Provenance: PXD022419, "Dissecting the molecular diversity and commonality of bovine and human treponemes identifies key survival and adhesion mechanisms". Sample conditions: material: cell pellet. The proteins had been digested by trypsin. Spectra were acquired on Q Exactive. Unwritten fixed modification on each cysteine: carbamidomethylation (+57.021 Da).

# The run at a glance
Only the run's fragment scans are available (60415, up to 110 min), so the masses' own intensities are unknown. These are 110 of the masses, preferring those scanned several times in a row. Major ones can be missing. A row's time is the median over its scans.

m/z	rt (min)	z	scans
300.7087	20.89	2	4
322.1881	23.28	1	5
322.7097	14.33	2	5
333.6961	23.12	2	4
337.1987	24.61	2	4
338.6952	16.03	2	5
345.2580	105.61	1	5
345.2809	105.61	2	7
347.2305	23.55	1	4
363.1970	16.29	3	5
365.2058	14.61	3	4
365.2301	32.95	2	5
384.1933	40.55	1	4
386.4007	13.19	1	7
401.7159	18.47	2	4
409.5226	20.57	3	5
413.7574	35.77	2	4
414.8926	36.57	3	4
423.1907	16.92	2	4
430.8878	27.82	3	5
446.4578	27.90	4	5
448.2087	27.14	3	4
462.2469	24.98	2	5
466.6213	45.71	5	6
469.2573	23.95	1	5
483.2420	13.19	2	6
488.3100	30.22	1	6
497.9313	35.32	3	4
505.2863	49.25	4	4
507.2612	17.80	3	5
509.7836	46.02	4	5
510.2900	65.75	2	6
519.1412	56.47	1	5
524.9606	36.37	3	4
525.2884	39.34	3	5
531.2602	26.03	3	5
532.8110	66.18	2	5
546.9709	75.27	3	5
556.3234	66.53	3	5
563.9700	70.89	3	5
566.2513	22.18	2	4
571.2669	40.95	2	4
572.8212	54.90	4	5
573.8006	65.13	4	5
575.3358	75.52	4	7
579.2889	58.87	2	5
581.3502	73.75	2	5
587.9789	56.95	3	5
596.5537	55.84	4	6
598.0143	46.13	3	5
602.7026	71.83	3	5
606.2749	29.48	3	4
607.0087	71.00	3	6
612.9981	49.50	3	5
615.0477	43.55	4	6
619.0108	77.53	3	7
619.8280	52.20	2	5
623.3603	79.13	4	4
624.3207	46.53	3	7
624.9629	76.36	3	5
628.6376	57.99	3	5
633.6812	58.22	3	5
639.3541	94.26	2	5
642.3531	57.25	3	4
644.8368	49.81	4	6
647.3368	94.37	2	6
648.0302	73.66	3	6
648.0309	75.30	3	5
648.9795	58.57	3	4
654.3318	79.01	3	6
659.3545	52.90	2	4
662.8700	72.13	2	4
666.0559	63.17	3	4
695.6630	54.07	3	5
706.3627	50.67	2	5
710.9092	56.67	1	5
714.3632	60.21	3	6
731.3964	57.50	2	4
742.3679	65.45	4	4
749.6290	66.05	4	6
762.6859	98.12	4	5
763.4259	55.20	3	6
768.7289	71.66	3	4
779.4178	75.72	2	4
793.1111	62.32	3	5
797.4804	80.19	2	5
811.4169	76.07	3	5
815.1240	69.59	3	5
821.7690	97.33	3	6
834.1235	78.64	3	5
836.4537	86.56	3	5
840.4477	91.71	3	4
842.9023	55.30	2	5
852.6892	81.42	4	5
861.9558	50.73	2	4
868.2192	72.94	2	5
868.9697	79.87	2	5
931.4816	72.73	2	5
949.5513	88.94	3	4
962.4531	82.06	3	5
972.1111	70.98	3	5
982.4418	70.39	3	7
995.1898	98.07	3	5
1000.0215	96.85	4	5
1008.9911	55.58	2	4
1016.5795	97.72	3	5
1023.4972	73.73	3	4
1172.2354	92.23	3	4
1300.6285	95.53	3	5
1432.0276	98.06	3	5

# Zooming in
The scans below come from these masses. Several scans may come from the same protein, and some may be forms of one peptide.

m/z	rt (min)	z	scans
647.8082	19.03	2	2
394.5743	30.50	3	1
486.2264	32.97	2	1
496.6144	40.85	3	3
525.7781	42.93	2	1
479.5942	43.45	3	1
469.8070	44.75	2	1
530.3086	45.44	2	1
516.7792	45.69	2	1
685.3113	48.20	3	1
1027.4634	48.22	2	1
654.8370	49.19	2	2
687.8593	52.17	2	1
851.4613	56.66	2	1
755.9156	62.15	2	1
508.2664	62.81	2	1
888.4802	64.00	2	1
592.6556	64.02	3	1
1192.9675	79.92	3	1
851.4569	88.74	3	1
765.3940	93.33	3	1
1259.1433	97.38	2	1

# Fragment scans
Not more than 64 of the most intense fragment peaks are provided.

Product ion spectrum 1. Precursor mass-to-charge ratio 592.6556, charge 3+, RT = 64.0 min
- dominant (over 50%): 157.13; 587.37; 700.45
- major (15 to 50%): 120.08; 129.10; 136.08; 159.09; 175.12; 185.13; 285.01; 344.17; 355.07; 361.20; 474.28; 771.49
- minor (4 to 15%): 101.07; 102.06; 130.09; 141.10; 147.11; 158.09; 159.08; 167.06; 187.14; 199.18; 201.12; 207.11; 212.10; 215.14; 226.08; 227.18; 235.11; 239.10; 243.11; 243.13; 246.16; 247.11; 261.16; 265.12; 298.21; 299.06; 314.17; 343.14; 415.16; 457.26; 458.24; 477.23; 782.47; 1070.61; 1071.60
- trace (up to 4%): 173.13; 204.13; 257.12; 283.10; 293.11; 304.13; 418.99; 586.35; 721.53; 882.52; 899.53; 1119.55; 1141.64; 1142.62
Best hit: AIEYASAGNQALLIWR
ID confidence: secure
Could also be: none
From: SpoIIE family protein phosphatase (FUT82_07455, A0A0B7GYD6, Treponema phagedenis)
Interpreted peaks: 101.07 immonium Q, 102.06 immonium E, 136.08 immonium Y, 157.13 a2, 158.09 y1-NH3, 159.08 internal AS, 159.09 immonium W, 175.12 y1, 185.13 b2, 199.18 internal LL-CO, 207.11 internal YA-CO, 215.14 internal IE-CO, 227.18 internal LL, 235.11 internal YA, 243.11 internal NQ, 243.13 internal IE, 265.12 internal EY-CO, 293.11 internal EY, 298.21 internal ALL, 314.17 b3, 344.17 y2-NH3, 361.20 y2, 457.26 y3-NH3, 474.28 y3, 477.23 b4, 587.37 y4, 700.45 y5, 771.49 y6, 882.52 y7-NH3, 899.53 y7, 1070.61 y9, 1141.64 y10

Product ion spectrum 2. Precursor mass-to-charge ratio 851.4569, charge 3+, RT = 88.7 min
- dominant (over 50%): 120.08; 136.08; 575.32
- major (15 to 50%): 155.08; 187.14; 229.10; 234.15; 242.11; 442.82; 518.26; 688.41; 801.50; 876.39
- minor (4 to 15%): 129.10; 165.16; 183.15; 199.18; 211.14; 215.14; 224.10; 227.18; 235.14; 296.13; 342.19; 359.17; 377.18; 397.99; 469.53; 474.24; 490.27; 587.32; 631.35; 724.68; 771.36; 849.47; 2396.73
Best hit: VYNNGPESFLLPGSYLILPMISK
ID confidence: uncertain
Could also be: none
From: SpoIIE family protein phosphatase (FUT82_07455, A0A0B7GYD6, Treponema phagedenis), if the peptide is right
Interpreted peaks: 120.08 immonium F, 129.10 y1-H2O, 136.08 immonium Y, 155.08 internal GP, 183.15 internal LP-CO, 199.18 internal LL-CO, 211.14 internal LP, 224.10 internal PGS-H2O, 227.18 internal LL, 229.10 internal PM, 234.15 y2, 235.14 a2, 242.11 internal PGS, 342.19 internal LPM, 359.17 b3-H2O, 377.18 b3, 518.26 internal PGSYL, 575.32 y5, 631.35 internal PGSYLI, 688.41 y6, 801.50 y7

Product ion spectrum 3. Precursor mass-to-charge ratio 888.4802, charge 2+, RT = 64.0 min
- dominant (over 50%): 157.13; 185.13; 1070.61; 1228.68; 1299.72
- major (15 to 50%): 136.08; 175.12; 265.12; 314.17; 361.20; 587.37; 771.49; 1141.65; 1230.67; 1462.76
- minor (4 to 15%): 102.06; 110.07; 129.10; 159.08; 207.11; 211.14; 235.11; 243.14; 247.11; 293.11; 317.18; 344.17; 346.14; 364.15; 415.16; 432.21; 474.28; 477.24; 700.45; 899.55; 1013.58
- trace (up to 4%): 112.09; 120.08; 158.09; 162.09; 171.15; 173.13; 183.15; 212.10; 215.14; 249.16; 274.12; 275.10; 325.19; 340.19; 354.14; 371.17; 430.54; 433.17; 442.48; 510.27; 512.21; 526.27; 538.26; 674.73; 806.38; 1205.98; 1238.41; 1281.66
The same neutral mass as scan 1, in a different charge state and at about the same time. Recurring here: scan 1's y2, y3, y4, y5, y6, y7, y9 and y10.
Best hit: AIEYASAGNQALLIWR
ID confidence: secure
Could also be: none
From: SpoIIE family protein phosphatase (FUT82_07455, A0A0B7GYD6, Treponema phagedenis)
Interpreted peaks: 102.06 immonium E, 112.09 immonium R-NH3, 136.08 immonium Y, 157.13 a2, 158.09 y1-NH3, 159.08 internal AS, 175.12 y1, 185.13 b2, 207.11 internal YA-CO, 215.14 internal IE-CO, 235.11 internal YA, 243.14 internal IE, 265.12 internal EY-CO, 275.10 internal EY-H2O, 293.11 internal EY, 314.17 b3, 344.17 y2-NH3, 346.14 internal EYA-H2O, 361.20 y2, 364.15 internal EYA, 371.17 internal AGNQ, 474.28 y3, 477.24 b4, 587.37 y4, 700.45 y5, 771.49 y6, 899.55 y7, 1013.58 y8, 1070.61 y9, 1141.65 y10, 1228.68 y11, 1299.72 y12

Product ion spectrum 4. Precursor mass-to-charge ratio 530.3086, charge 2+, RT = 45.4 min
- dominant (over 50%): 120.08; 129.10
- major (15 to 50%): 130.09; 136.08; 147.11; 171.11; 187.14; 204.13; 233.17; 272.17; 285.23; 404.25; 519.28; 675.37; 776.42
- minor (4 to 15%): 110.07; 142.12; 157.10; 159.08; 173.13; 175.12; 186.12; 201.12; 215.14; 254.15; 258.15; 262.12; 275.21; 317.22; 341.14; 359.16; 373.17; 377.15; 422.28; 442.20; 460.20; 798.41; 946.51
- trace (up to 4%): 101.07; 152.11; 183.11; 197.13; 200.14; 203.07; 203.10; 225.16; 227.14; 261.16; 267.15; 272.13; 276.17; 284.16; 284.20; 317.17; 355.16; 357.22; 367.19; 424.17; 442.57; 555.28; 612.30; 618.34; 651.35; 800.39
Best hit: LGLTGVDSIGK
ID confidence: secure
Could also be: none
From: DNA polymerase III subunit gamma/tau (dnaX, A0A0B7GUA2, Treponema phagedenis)
Interpreted peaks: 129.10 y1-H2O, 130.09 y1-NH3, 147.11 y1, 171.11 b2, 186.12 y2-H2O, 204.13 y2, 258.15 internal TGV, 284.20 b3, 317.22 y3, 359.16 internal GVDS, 373.17 internal TGVD, 404.25 y4, 519.28 y5, 675.37 y7, 776.42 y8

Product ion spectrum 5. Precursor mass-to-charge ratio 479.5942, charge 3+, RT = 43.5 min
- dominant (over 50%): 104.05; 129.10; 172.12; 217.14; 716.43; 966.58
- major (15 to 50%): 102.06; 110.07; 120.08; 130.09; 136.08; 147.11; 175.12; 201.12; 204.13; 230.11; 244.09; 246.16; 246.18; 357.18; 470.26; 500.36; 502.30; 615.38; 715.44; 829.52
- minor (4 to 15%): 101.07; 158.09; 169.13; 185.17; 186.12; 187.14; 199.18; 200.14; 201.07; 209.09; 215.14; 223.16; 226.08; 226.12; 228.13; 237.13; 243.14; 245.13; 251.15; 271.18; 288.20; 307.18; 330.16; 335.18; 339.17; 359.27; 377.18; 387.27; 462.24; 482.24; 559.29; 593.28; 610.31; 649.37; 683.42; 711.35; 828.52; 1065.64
Best hit: KLNEQITQFMGK
ID confidence: secure
Could also be: none
From: SpoIIE family protein phosphatase (FUT82_07455, A0A0B7GYD6, Treponema phagedenis)
Interpreted peaks: 101.07 immonium Q, 102.06 immonium E, 104.05 immonium M, 120.08 immonium F, 129.10 y1-H2O, 130.09 y1-NH3, 147.11 y1, 186.12 y2-H2O, 204.13 y2, 243.14 b4^2+, 335.18 y3, 482.24 y4, 593.28 y5-NH3, 711.35 y6
Probable second peptide in the scan: MNKVHITDLVLR (3+, m/z 480.28): 175.12 y1, 288.20 y2, 387.27 y3, 500.36 y4, 610.31 b5, 615.38 y5, 716.43 y6, 829.52 y7, 966.58 y8, 1065.64 y9

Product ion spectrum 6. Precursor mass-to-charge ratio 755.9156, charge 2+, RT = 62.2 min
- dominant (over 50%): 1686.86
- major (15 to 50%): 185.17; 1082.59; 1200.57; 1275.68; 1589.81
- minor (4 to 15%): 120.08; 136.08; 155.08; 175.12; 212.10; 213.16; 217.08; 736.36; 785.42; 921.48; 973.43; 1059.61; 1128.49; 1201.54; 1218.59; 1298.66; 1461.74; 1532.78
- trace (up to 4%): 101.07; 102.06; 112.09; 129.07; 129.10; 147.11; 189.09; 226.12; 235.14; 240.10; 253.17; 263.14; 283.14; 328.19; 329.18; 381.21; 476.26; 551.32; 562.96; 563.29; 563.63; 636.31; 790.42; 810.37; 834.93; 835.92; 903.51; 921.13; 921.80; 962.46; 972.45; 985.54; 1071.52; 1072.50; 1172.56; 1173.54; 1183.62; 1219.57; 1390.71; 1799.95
Best hit: LVDTPSLSFGLYAK
ID confidence: secure
Could also be: none
From: SpoIIE family protein phosphatase (FUT82_07455, A0A0B7GYD6, Treponema phagedenis)
Interpreted peaks: 120.08 immonium F, 129.10 y1-H2O, 136.08 immonium Y, 147.11 y1, 185.17 a2, 213.16 b2, 328.19 b3, 381.21 y3, 551.32 y5, 785.42 y7, 985.54 y9, 1082.59 y10, 1298.66 y12
Probable second peptide in the scan: QQGEDRIYVEIPGAADTDRINSIIMGR (4+, m/z 755.13): 175.12 y1, 476.26 y4, 790.42 y7, 903.51 y8, 1059.61 y9, 1275.68 y11, 1390.71 y12, 1532.78 y14, 1589.81 y15, 1686.86 y16, 1799.95 y17

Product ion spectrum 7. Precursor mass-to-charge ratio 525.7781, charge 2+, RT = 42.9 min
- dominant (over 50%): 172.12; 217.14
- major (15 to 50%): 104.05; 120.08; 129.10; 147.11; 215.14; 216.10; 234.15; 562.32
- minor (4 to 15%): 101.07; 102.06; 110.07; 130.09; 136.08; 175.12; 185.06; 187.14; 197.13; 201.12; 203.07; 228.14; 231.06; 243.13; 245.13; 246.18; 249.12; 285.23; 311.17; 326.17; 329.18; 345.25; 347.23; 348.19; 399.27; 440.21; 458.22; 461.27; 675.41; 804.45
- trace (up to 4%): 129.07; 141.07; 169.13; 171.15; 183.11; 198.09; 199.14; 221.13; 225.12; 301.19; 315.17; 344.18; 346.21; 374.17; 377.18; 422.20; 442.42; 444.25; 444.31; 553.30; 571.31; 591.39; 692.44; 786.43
Best hit: DDQTFVVVK
ID confidence: probable
Could also be: none
From: SpoIIE family protein phosphatase (FUT82_07455, A0A0B7GYD6, Treponema phagedenis)
Interpreted peaks: 101.07 immonium Q, 120.08 immonium F, 129.10 y1-H2O, 130.09 y1-NH3, 147.11 y1, 203.07 a2, 231.06 b2, 246.18 y2, 345.25 y3, 444.31 y4, 591.39 y5, 675.41 y6-NH3, 692.44 y6
Probable second peptide in the scan: MIEITNISK (2+, m/z 524.79): 234.15 y2, 245.13 b2, 347.23 y3, 374.17 b3, 461.27 y4, 562.32 y5, 804.45 y7

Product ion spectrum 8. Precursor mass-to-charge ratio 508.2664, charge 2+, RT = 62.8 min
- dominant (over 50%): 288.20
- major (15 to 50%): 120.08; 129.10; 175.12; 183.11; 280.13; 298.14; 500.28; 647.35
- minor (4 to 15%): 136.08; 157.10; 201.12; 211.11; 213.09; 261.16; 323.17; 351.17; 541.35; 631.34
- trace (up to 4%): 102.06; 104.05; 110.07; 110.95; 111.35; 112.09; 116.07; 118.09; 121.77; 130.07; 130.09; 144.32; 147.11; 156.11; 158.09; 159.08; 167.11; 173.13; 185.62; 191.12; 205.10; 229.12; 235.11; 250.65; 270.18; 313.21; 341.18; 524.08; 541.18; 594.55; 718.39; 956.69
Best hit: [Gln->pyro-Glu]-QVSAFPDLR
ID confidence: secure
Could also be: none
From: Pyridoxal phosphate homeostasis protein (FUT82_16385, A0A0B7GYT0, Treponema phagedenis)
Interpreted peaks: 112.09 immonium R-NH3, 120.08 immonium F, 158.09 y1-NH3, 159.08 internal SA, 175.12 y1, 183.11 a2, 201.12 internal DL-CO, 211.11 b2, 213.09 internal PD, 229.12 internal DL, 250.65 y4^2+, 280.13 b3-H2O, 288.20 y2, 298.14 b3, 351.17 b4-H2O, 500.28 y4, 647.35 y5, 718.39 y6

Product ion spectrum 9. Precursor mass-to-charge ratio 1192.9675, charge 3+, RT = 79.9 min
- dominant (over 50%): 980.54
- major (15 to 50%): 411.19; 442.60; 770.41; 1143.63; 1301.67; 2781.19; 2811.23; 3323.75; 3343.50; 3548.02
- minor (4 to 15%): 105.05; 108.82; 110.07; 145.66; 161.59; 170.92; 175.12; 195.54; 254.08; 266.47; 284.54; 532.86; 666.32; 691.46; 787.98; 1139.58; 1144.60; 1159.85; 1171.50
Best hit: ETHALNPLLFIAATQNPTETLGTYPLPAAQLDR
ID confidence: uncertain
Could also be: none
From: AAA family ATPase (FUT82_07775, A0A0B7GPG1, Treponema phagedenis), if the peptide is right
Interpreted peaks: 110.07 immonium H, 175.12 y1, 666.32 b6, 770.41 y7, 980.54 y9, 1143.63 y10, 1301.67 y12

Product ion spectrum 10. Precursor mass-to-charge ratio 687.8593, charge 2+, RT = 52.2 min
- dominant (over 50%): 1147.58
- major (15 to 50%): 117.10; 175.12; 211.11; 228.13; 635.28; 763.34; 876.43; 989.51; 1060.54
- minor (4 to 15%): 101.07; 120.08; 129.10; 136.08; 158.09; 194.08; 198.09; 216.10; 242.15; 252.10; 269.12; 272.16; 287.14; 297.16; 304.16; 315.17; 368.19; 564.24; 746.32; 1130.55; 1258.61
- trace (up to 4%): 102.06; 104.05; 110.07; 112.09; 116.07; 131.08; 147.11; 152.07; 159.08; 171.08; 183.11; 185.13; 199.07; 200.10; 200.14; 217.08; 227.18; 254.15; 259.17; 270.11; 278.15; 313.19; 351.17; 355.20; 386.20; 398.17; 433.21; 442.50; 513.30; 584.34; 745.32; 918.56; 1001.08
Best hit: VQSALLQAMEER
ID confidence: secure
Could also be: none
From: AAA family ATPase (FUT82_07775, A0A0B7GPG1, Treponema phagedenis)
Interpreted peaks: 101.07 immonium Q, 102.06 immonium E, 104.05 immonium M, 112.09 immonium R-NH3, 131.08 internal SA-CO, 158.09 y1-NH3, 159.08 internal SA, 175.12 y1, 185.13 internal AL, 198.09 internal QS-H2O, 200.10 internal QA, 200.14 a2, 211.11 b2-NH3, 216.10 internal QS, 227.18 internal LL, 228.13 b2, 242.15 internal LQ, 254.15 internal SAL-H2O, 272.16 internal SAL, 287.14 y2-NH3, 297.16 b3-H2O, 304.16 y2, 313.19 internal LQA, 315.17 b3, 368.19 b4-H2O, 386.20 b4, 433.21 y3, 564.24 y4, 635.28 y5, 745.32 y6-H2O, 763.34 y6, 876.43 y7, 989.51 y8, 1060.54 y9, 1130.55 y10-NH3, 1147.58 y10, 1258.61 y11-NH3

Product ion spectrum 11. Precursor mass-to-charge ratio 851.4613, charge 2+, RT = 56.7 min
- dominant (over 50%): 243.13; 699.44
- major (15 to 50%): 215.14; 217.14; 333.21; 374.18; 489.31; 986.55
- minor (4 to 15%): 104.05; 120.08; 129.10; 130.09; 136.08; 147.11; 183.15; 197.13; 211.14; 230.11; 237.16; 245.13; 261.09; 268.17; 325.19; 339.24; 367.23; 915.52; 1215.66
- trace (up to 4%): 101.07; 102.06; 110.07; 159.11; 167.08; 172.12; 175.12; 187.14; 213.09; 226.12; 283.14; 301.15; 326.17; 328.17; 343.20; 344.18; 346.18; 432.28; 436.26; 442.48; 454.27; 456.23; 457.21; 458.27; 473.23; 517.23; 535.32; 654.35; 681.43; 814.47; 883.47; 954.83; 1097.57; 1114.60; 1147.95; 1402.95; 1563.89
Best hit: LEMITQATDPIGVSVK
ID confidence: secure
Could also be: none
From: SpoIIE family protein phosphatase (FUT82_07455, A0A0B7GYD6, Treponema phagedenis)
Interpreted peaks: 101.07 immonium Q, 102.06 immonium E, 104.05 immonium M, 129.10 y1-H2O, 130.09 y1-NH3, 147.11 y1, 183.15 internal PI-CO, 211.14 internal PI, 213.09 internal DP, 215.14 a2, 217.14 internal MI-CO, 230.11 internal TQ, 243.13 b2, 245.13 internal MI, 261.09 internal EM, 268.17 internal PIG, 283.14 internal TQA-H2O, 301.15 internal TQA, 325.19 internal ITQ-H2O, 326.17 internal DPI, 333.21 y3, 343.20 internal ITQ, 346.18 a3, 367.23 internal PIGV, 374.18 b3, 432.28 y4, 454.27 internal PIGVS, 458.27 y9^2+, 489.31 y5, 681.43 y7-H2O, 699.44 y7, 814.47 y8, 915.52 y9, 986.55 y10, 1114.60 y11, 1215.66 y12

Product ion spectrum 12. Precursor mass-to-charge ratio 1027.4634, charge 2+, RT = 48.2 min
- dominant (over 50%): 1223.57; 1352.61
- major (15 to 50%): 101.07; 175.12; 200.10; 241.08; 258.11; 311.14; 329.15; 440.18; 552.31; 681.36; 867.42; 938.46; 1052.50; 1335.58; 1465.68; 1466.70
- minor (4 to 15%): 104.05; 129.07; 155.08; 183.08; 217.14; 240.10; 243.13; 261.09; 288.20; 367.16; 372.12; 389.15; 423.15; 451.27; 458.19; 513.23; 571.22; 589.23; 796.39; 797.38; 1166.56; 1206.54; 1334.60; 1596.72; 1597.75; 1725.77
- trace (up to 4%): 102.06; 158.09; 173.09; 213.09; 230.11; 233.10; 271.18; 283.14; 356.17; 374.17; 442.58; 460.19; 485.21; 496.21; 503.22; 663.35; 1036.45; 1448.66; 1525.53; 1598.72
Best hit: EAQEMLEGNNAADETYLR
ID confidence: probable
Could also be: EQAEMLEGNNAADETYLR [outside chance]
The order of two neighbouring residues is in doubt.
From: SpoIIE family protein phosphatase (FUT82_07455, A0A0B7GYD6, Treponema phagedenis)
Interpreted peaks for the leading candidate: 102.06 a1, 104.05 immonium M, 158.09 y1-NH3, 173.09 a2, 175.12 y1, 183.08 b2-H2O, 200.10 internal AQ, 230.11 internal QE-CO, 233.10 internal EM-CO, 240.10 internal QE-H2O, 243.13 internal LE, 258.11 internal QE, 261.09 internal EM, 271.18 y2-NH3, 288.20 y2, 311.14 b3-H2O, 329.15 b3, 356.17 internal EML-H2O, 374.17 internal EML, 389.15 internal QEM, 440.18 b4-H2O, 451.27 y3, 458.19 b4, 460.19 internal AQEM, 503.22 internal EMLE, 552.31 y4, 571.22 b5-H2O, 589.23 b5, 663.35 y5-H2O, 681.36 y5, 796.39 y6, 867.42 y7, 938.46 y8, 1052.50 y9, 1166.56 y10, 1206.54 y11-NH3, 1223.57 y11, 1334.60 y12-H2O, 1335.58 y12-NH3, 1352.61 y12, 1448.66 y13-NH3, 1465.68 y13, 1596.72 y14, 1725.77 y15

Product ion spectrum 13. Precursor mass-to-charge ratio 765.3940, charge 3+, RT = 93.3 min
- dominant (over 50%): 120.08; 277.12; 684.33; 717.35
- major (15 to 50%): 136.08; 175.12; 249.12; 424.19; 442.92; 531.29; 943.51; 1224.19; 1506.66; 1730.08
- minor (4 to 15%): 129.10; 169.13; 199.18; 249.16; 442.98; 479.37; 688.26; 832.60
Best hit: FEFMPGPVFADILLADELNR
ID confidence: probable
Could also be: none
From: AAA family ATPase (FUT82_07775, A0A0B7GPG1, Treponema phagedenis)
Interpreted peaks: 120.08 immonium F, 175.12 y1, 249.12 a2, 277.12 b2, 424.19 b3, 531.29 y4, 717.35 y6, 943.51 y8

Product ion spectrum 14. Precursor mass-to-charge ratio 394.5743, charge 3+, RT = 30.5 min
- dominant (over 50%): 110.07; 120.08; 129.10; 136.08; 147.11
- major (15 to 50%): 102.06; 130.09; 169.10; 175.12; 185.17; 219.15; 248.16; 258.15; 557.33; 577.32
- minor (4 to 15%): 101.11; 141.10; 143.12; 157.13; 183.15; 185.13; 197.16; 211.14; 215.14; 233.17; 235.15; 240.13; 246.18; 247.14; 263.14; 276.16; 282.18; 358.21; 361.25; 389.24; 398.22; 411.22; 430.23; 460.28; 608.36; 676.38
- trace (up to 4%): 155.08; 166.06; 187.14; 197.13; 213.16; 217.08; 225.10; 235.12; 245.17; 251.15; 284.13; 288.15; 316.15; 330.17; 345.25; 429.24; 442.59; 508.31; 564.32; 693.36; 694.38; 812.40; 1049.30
Best hit: KVFIHPALEK
ID confidence: secure
Could also be: none
From: AAA family ATPase (FUT82_07775, A0A0B7GPG1, Treponema phagedenis)
Interpreted peaks: 101.11 a1, 102.06 immonium E, 110.07 immonium H, 120.08 immonium F, 129.10 y1-H2O, 130.09 y1-NH3, 141.10 internal PA-CO, 147.11 y1, 157.13 internal AL-CO, 169.10 internal PA, 185.13 internal AL, 211.14 b2-NH3, 219.15 internal VF-CO, 235.12 internal HP, 247.14 internal VF, 251.15 internal IH, 258.15 y2-H2O, 276.16 y2, 282.18 internal PAL, 358.21 b3-NH3, 389.24 y3, 398.22 internal FIH, 411.22 internal PALE, 460.28 y4, 557.33 y5, 608.36 b5-NH3, 676.38 y6-H2O, 694.38 y6

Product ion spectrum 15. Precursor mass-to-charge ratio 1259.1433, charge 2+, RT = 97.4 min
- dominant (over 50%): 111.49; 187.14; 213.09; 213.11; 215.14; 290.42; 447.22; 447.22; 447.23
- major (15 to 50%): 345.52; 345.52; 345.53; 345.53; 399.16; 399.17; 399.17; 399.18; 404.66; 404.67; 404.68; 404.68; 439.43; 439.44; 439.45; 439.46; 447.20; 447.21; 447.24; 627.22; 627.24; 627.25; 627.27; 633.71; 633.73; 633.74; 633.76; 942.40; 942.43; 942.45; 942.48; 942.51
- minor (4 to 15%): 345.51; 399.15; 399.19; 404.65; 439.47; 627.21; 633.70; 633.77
Best hit: TIAPDWILQAFECGELLIGENK
ID confidence: uncertain
Could also be: none
From: Pyridoxal phosphate homeostasis protein (FUT82_16385, A0A0B7GYT0, Treponema phagedenis), if the peptide is right
Interpreted peaks: 187.14 a2, 215.14 b2, 447.22 y4

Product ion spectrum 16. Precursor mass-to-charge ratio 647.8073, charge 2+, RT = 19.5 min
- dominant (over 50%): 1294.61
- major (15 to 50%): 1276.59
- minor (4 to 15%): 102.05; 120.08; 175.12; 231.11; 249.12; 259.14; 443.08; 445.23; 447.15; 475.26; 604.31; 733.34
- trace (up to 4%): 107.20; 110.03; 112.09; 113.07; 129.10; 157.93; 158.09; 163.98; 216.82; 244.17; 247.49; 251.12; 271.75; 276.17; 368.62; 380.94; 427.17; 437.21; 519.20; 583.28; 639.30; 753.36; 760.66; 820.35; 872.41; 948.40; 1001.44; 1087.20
Best hit: EFEREEQATR
ID confidence: secure
Could also be: none
From: SpoIIE family protein phosphatase (FUT82_07455, A0A0B7GYD6, Treponema phagedenis)
Interpreted peaks: 102.05 a1, 112.09 immonium R-NH3, 120.08 immonium F, 158.09 y1-NH3, 175.12 y1, 249.12 a2, 259.14 y2-NH3, 276.17 y2, 445.23 y7^2+, 475.26 y4, 583.28 y9^2+, 604.31 y5, 639.30 parent-NH3^2+, 733.34 y6, 820.35 b6, 872.41 y7-NH3, 948.40 b7, 1001.44 b8-H2O, 1294.61 parent

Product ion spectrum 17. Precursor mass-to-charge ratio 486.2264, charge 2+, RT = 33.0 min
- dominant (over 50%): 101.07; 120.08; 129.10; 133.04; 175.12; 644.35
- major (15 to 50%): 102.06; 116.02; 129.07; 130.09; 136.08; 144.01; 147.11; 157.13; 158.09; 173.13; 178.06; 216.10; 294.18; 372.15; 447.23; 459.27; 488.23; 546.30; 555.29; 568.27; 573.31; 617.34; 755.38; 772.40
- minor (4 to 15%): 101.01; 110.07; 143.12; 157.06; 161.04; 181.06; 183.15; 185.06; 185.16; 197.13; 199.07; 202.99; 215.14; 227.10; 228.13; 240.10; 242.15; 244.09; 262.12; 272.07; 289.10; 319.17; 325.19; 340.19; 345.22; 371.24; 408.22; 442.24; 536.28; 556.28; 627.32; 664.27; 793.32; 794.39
Best hit: CQQFNFK
ID confidence: secure
Could also be: none
From: DNA polymerase III subunit gamma/tau (dnaX, A0A0B7GUA2, Treponema phagedenis)
Interpreted peaks: 101.07 immonium Q, 120.08 immonium F, 129.10 y1-H2O, 130.09 y1-NH3, 133.04 a1, 147.11 y1, 272.07 b2-NH3, 289.10 b2, 294.18 y2, 408.22 y3, 555.29 y4, 794.39 y6-NH3

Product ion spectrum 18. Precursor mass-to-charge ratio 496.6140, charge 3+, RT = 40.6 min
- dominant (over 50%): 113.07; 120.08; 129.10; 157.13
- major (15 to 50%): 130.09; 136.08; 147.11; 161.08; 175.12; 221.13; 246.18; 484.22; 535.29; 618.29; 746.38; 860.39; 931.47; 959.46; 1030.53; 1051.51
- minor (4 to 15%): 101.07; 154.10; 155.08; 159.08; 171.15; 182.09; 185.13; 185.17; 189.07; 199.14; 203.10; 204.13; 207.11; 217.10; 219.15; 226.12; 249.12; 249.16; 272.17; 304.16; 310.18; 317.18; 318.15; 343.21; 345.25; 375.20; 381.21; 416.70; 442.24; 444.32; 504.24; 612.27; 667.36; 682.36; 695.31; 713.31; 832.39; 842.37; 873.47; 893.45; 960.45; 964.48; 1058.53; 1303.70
Compared with scan 7, the neutral mass is about 437.28 Da heavier. Shared peaks include scan 7's y1, y2, y3 and y4.
Best hit: ALPRDDQTFVVVK
ID confidence: probable
Could also be: none
From: SpoIIE family protein phosphatase (FUT82_07455, A0A0B7GYD6, Treponema phagedenis)
Interpreted peaks: 101.07 immonium Q, 120.08 immonium F, 129.10 y1-H2O, 130.09 y1-NH3, 147.11 y1, 157.13 a2, 185.13 b2, 246.18 y2, 345.25 y3, 444.32 y4, 484.22 internal PRDD, 1303.70 y11
Probable second peptide in the scan: GMTFSAFKNEAER (3+, m/z 496.57): 175.12 y1, 189.07 b2, 304.16 y2, 375.20 y3, 504.24 y4, 618.29 y5, 746.38 y6, 893.45 y7, 1051.51 y9

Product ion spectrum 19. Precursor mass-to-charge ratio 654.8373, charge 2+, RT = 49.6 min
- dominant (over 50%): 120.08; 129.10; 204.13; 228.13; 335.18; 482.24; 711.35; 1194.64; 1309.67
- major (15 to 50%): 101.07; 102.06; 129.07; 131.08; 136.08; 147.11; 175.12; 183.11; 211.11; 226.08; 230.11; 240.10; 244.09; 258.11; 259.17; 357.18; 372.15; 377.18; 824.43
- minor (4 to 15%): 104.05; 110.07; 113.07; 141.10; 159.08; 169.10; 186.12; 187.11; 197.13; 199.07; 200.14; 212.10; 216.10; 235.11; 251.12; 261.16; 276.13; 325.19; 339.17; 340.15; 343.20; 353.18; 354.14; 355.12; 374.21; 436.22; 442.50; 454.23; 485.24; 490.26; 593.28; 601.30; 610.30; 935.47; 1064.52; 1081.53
Compared with scan 5, the neutral mass is about 128.10 Da lighter. Shared peaks include scan 5's y1, y2, y3, y4 and y6.
Best hit: LNEQITQFMGK
ID confidence: secure
Could also be: none
From: SpoIIE family protein phosphatase (FUT82_07455, A0A0B7GYD6, Treponema phagedenis)
Interpreted peaks: 101.07 immonium Q, 102.06 immonium E, 104.05 immonium M, 120.08 immonium F, 129.10 y1-H2O, 147.11 y1, 186.12 y2-H2O, 187.11 y2-NH3, 200.14 a2, 204.13 y2, 211.11 b2-NH3, 212.10 internal TQ-H2O, 216.10 internal NE-CO, 226.08 internal NE-H2O, 228.13 b2, 230.11 internal TQ, 240.10 internal EQ-H2O, 244.09 internal NE, 258.11 internal EQ, 276.13 internal QF, 325.19 internal QIT-H2O, 335.18 y3, 339.17 b3-H2O, 340.15 b3-NH3, 343.20 internal QIT, 354.14 internal NEQ-H2O, 357.18 b3, 372.15 internal NEQ, 377.18 internal TQF, 482.24 y4, 485.24 b4, 490.26 internal ITQF, 593.28 y5-NH3, 610.30 y5, 711.35 y6, 824.43 y7, 935.47 y8-NH3, 1064.52 y9-NH3, 1081.53 y9

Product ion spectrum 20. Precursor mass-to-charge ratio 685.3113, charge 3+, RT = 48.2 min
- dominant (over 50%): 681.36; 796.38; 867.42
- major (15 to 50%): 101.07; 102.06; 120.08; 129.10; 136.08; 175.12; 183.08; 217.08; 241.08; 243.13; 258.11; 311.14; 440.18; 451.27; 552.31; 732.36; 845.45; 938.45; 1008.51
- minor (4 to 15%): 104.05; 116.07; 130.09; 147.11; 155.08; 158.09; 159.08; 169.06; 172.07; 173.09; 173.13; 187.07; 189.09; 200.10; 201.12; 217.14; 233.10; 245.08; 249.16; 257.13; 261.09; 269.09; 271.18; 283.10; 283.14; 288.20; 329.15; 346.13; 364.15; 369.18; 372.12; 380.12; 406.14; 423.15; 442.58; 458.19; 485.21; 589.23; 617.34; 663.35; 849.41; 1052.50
Same neutral mass as scan 12, at another charge and at about the same time. Recurring here: that scan's y2, y3, y4, y5, y6, y7, y8 and y9.
Best hit: EAQEMLEGNNAADETYLR
ID confidence: secure
Could also be: none
From: SpoIIE family protein phosphatase (FUT82_07455, A0A0B7GYD6, Treponema phagedenis)
Interpreted peaks: 101.07 immonium Q, 102.06 a1, 104.05 immonium M, 136.08 immonium Y, 158.09 y1-NH3, 159.08 internal EG-CO, 169.06 internal EG-H2O, 172.07 internal GN, 173.09 a2, 175.12 y1, 183.08 b2-H2O, 187.07 internal EG, 200.10 internal AQ, 217.08 internal DE-CO, 233.10 internal EM-CO, 243.13 internal LE, 245.08 internal DE, 257.13 internal NAA, 258.11 internal QE, 261.09 internal EM, 271.18 y2-NH3, 288.20 y2, 311.14 b3-H2O, 329.15 b3, 346.13 internal DET, 440.18 b4-H2O, 451.27 y3, 458.19 b4, 552.31 y4, 589.23 b5, 663.35 y5-H2O, 681.36 y5, 796.38 y6, 849.41 y7-H2O, 867.42 y7, 938.45 y8, 1052.50 y9

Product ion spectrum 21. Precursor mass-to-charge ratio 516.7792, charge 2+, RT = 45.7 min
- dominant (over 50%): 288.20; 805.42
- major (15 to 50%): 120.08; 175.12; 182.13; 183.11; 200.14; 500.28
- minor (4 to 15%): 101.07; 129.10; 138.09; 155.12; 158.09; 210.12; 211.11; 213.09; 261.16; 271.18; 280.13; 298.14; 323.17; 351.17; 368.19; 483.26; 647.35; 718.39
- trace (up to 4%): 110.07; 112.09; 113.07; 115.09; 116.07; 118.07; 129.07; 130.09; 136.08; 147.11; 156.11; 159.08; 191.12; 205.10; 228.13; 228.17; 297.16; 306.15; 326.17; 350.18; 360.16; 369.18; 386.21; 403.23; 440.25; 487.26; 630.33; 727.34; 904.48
Against scan 8, the neutral mass is about 17.03 Da heavier. The peaks in common include scan 8's y1, y2, y4, y5 and y6. Moved by the same mass: that scan's b2 to 228.13.
Best hit: QVSAFPDLR
ID confidence: secure
Could also be: none
From: Pyridoxal phosphate homeostasis protein (FUT82_16385, A0A0B7GYT0, Treponema phagedenis)
Interpreted peaks: 101.07 a1, 112.09 immonium R-NH3, 120.08 immonium F, 158.09 y1-NH3, 159.08 internal SA, 175.12 y1, 200.14 a2, 210.12 b2-H2O, 211.11 b2-NH3, 213.09 internal PD, 228.13 b2, 271.18 y2-NH3, 288.20 y2, 297.16 b3-H2O, 298.14 b3-NH3, 306.15 internal SAF, 326.17 internal PDL, 360.16 internal FPD, 368.19 b4-H2O, 369.18 b4-NH3, 386.21 b4, 403.23 y3, 483.26 y4-NH3, 500.28 y4, 630.33 b6, 647.35 y5, 718.39 y6, 727.34 b7-H2O, 805.42 y7, 904.48 y8

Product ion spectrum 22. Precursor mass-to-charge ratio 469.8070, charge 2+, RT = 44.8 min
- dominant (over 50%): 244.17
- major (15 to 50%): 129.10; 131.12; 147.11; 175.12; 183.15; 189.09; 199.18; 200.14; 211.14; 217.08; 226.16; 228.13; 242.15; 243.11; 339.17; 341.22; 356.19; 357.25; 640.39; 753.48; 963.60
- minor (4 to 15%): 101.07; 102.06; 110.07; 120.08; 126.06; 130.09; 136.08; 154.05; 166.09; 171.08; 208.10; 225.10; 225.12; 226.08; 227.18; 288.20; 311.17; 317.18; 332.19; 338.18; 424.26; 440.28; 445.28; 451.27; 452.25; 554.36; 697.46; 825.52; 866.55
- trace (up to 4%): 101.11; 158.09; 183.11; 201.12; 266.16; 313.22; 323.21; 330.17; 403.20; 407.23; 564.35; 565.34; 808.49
Best hit: IQNILLPK
ID confidence: secure
Could also be: none
From: SpoIIE family protein phosphatase (FUT82_07455, A0A0B7GYD6, Treponema phagedenis)
Interpreted peaks: 101.07 immonium Q, 101.11 immonium K, 129.10 y1-H2O, 130.09 y1-NH3, 147.11 y1, 225.12 b2-NH3, 226.16 y2-H2O, 242.15 b2, 244.17 y2, 338.18 b3-H2O, 339.17 b3-NH3, 341.22 internal NIL, 356.19 b3, 357.25 y3, 451.27 b4-H2O, 452.25 b4-NH3, 564.35 b5-H2O, 697.46 y6, 808.49 y7-NH3, 825.52 y7
Probable second peptide in the scan: SEIIPIISLHKR (3+, m/z 469.29): 175.12 y1, 217.08 b2, 330.17 b3, 640.39 y5, 753.48 y6, 866.55 y7

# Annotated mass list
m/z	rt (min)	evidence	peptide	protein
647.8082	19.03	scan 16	EFEREEQATR	SpoIIE family protein phosphatase (A0A0B7GYD6)
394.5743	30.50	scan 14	KVFIHPALEK	AAA family ATPase (A0A0B7GPG1)
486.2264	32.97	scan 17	CQQFNFK	dnaX
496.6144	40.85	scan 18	ALPRDDQTFVVVK	SpoIIE family protein phosphatase (A0A0B7GYD6)
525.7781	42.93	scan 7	DDQTFVVVK	SpoIIE family protein phosphatase (A0A0B7GYD6)
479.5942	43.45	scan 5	KLNEQITQFMGK	SpoIIE family protein phosphatase (A0A0B7GYD6)
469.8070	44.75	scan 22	IQNILLPK	SpoIIE family protein phosphatase (A0A0B7GYD6)
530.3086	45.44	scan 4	LGLTGVDSIGK	dnaX
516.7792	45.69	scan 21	QVSAFPDLR	Pyridoxal phosphate homeostasis protein (A0A0B7GYT0)
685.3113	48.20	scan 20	EAQEMLEGNNAADETYLR	SpoIIE family protein phosphatase (A0A0B7GYD6)
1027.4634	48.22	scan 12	EAQEMLEGNNAADETYLR	SpoIIE family protein phosphatase (A0A0B7GYD6)
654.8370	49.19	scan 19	LNEQITQFMGK	SpoIIE family protein phosphatase (A0A0B7GYD6)
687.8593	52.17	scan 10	VQSALLQAMEER	AAA family ATPase (A0A0B7GPG1)
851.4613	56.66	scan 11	LEMITQATDPIGVSVK	SpoIIE family protein phosphatase (A0A0B7GYD6)
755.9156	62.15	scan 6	LVDTPSLSFGLYAK	SpoIIE family protein phosphatase (A0A0B7GYD6)
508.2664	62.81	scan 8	[Gln->pyro-Glu]-QVSAFPDLR	Pyridoxal phosphate homeostasis protein (A0A0B7GYT0)
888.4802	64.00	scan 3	AIEYASAGNQALLIWR	SpoIIE family protein phosphatase (A0A0B7GYD6)
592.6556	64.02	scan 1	AIEYASAGNQALLIWR	SpoIIE family protein phosphatase (A0A0B7GYD6)
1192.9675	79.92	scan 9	ETHALNPLLFIAATQNPTETLGTYPLPAAQLDR (uncertain)	AAA family ATPase (A0A0B7GPG1), if the peptide is right
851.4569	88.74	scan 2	VYNNGPESFLLPGSYLILPMISK (uncertain)	SpoIIE family protein phosphatase (A0A0B7GYD6), if the peptide is right
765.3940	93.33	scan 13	FEFMPGPVFADILLADELNR	AAA family ATPase (A0A0B7GPG1)
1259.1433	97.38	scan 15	TIAPDWILQAFECGELLIGENK (uncertain)	Pyridoxal phosphate homeostasis protein (A0A0B7GYT0), if the peptide is right

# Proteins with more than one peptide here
- Scans 1, 3, 5, 6, 7, 11, 12, 16, 18, 19, 20 and 22: 10 peptides of SpoIIE family protein phosphatase (FUT82_07455, A0A0B7GYD6, Treponema phagedenis). These scans cover residues 91-118, 322-329, 331-344, 433-448, 454-469 and 526-550 of its 553 residues. Scan 2 may belong here too.
- Scans 4 and 17: 2 peptides of DNA polymerase III subunit gamma/tau (dnaX, A0A0B7GUA2, Treponema phagedenis). These scans cover residues 170-176 and 241-251 of its 589 residues.
- Scans 10, 13 and 14: 3 peptides of AAA family ATPase (FUT82_07775, A0A0B7GPG1, Treponema phagedenis). These scans cover residues 95-114, 119-130 and 218-227 of its 322 residues. Scan 9 may belong here too.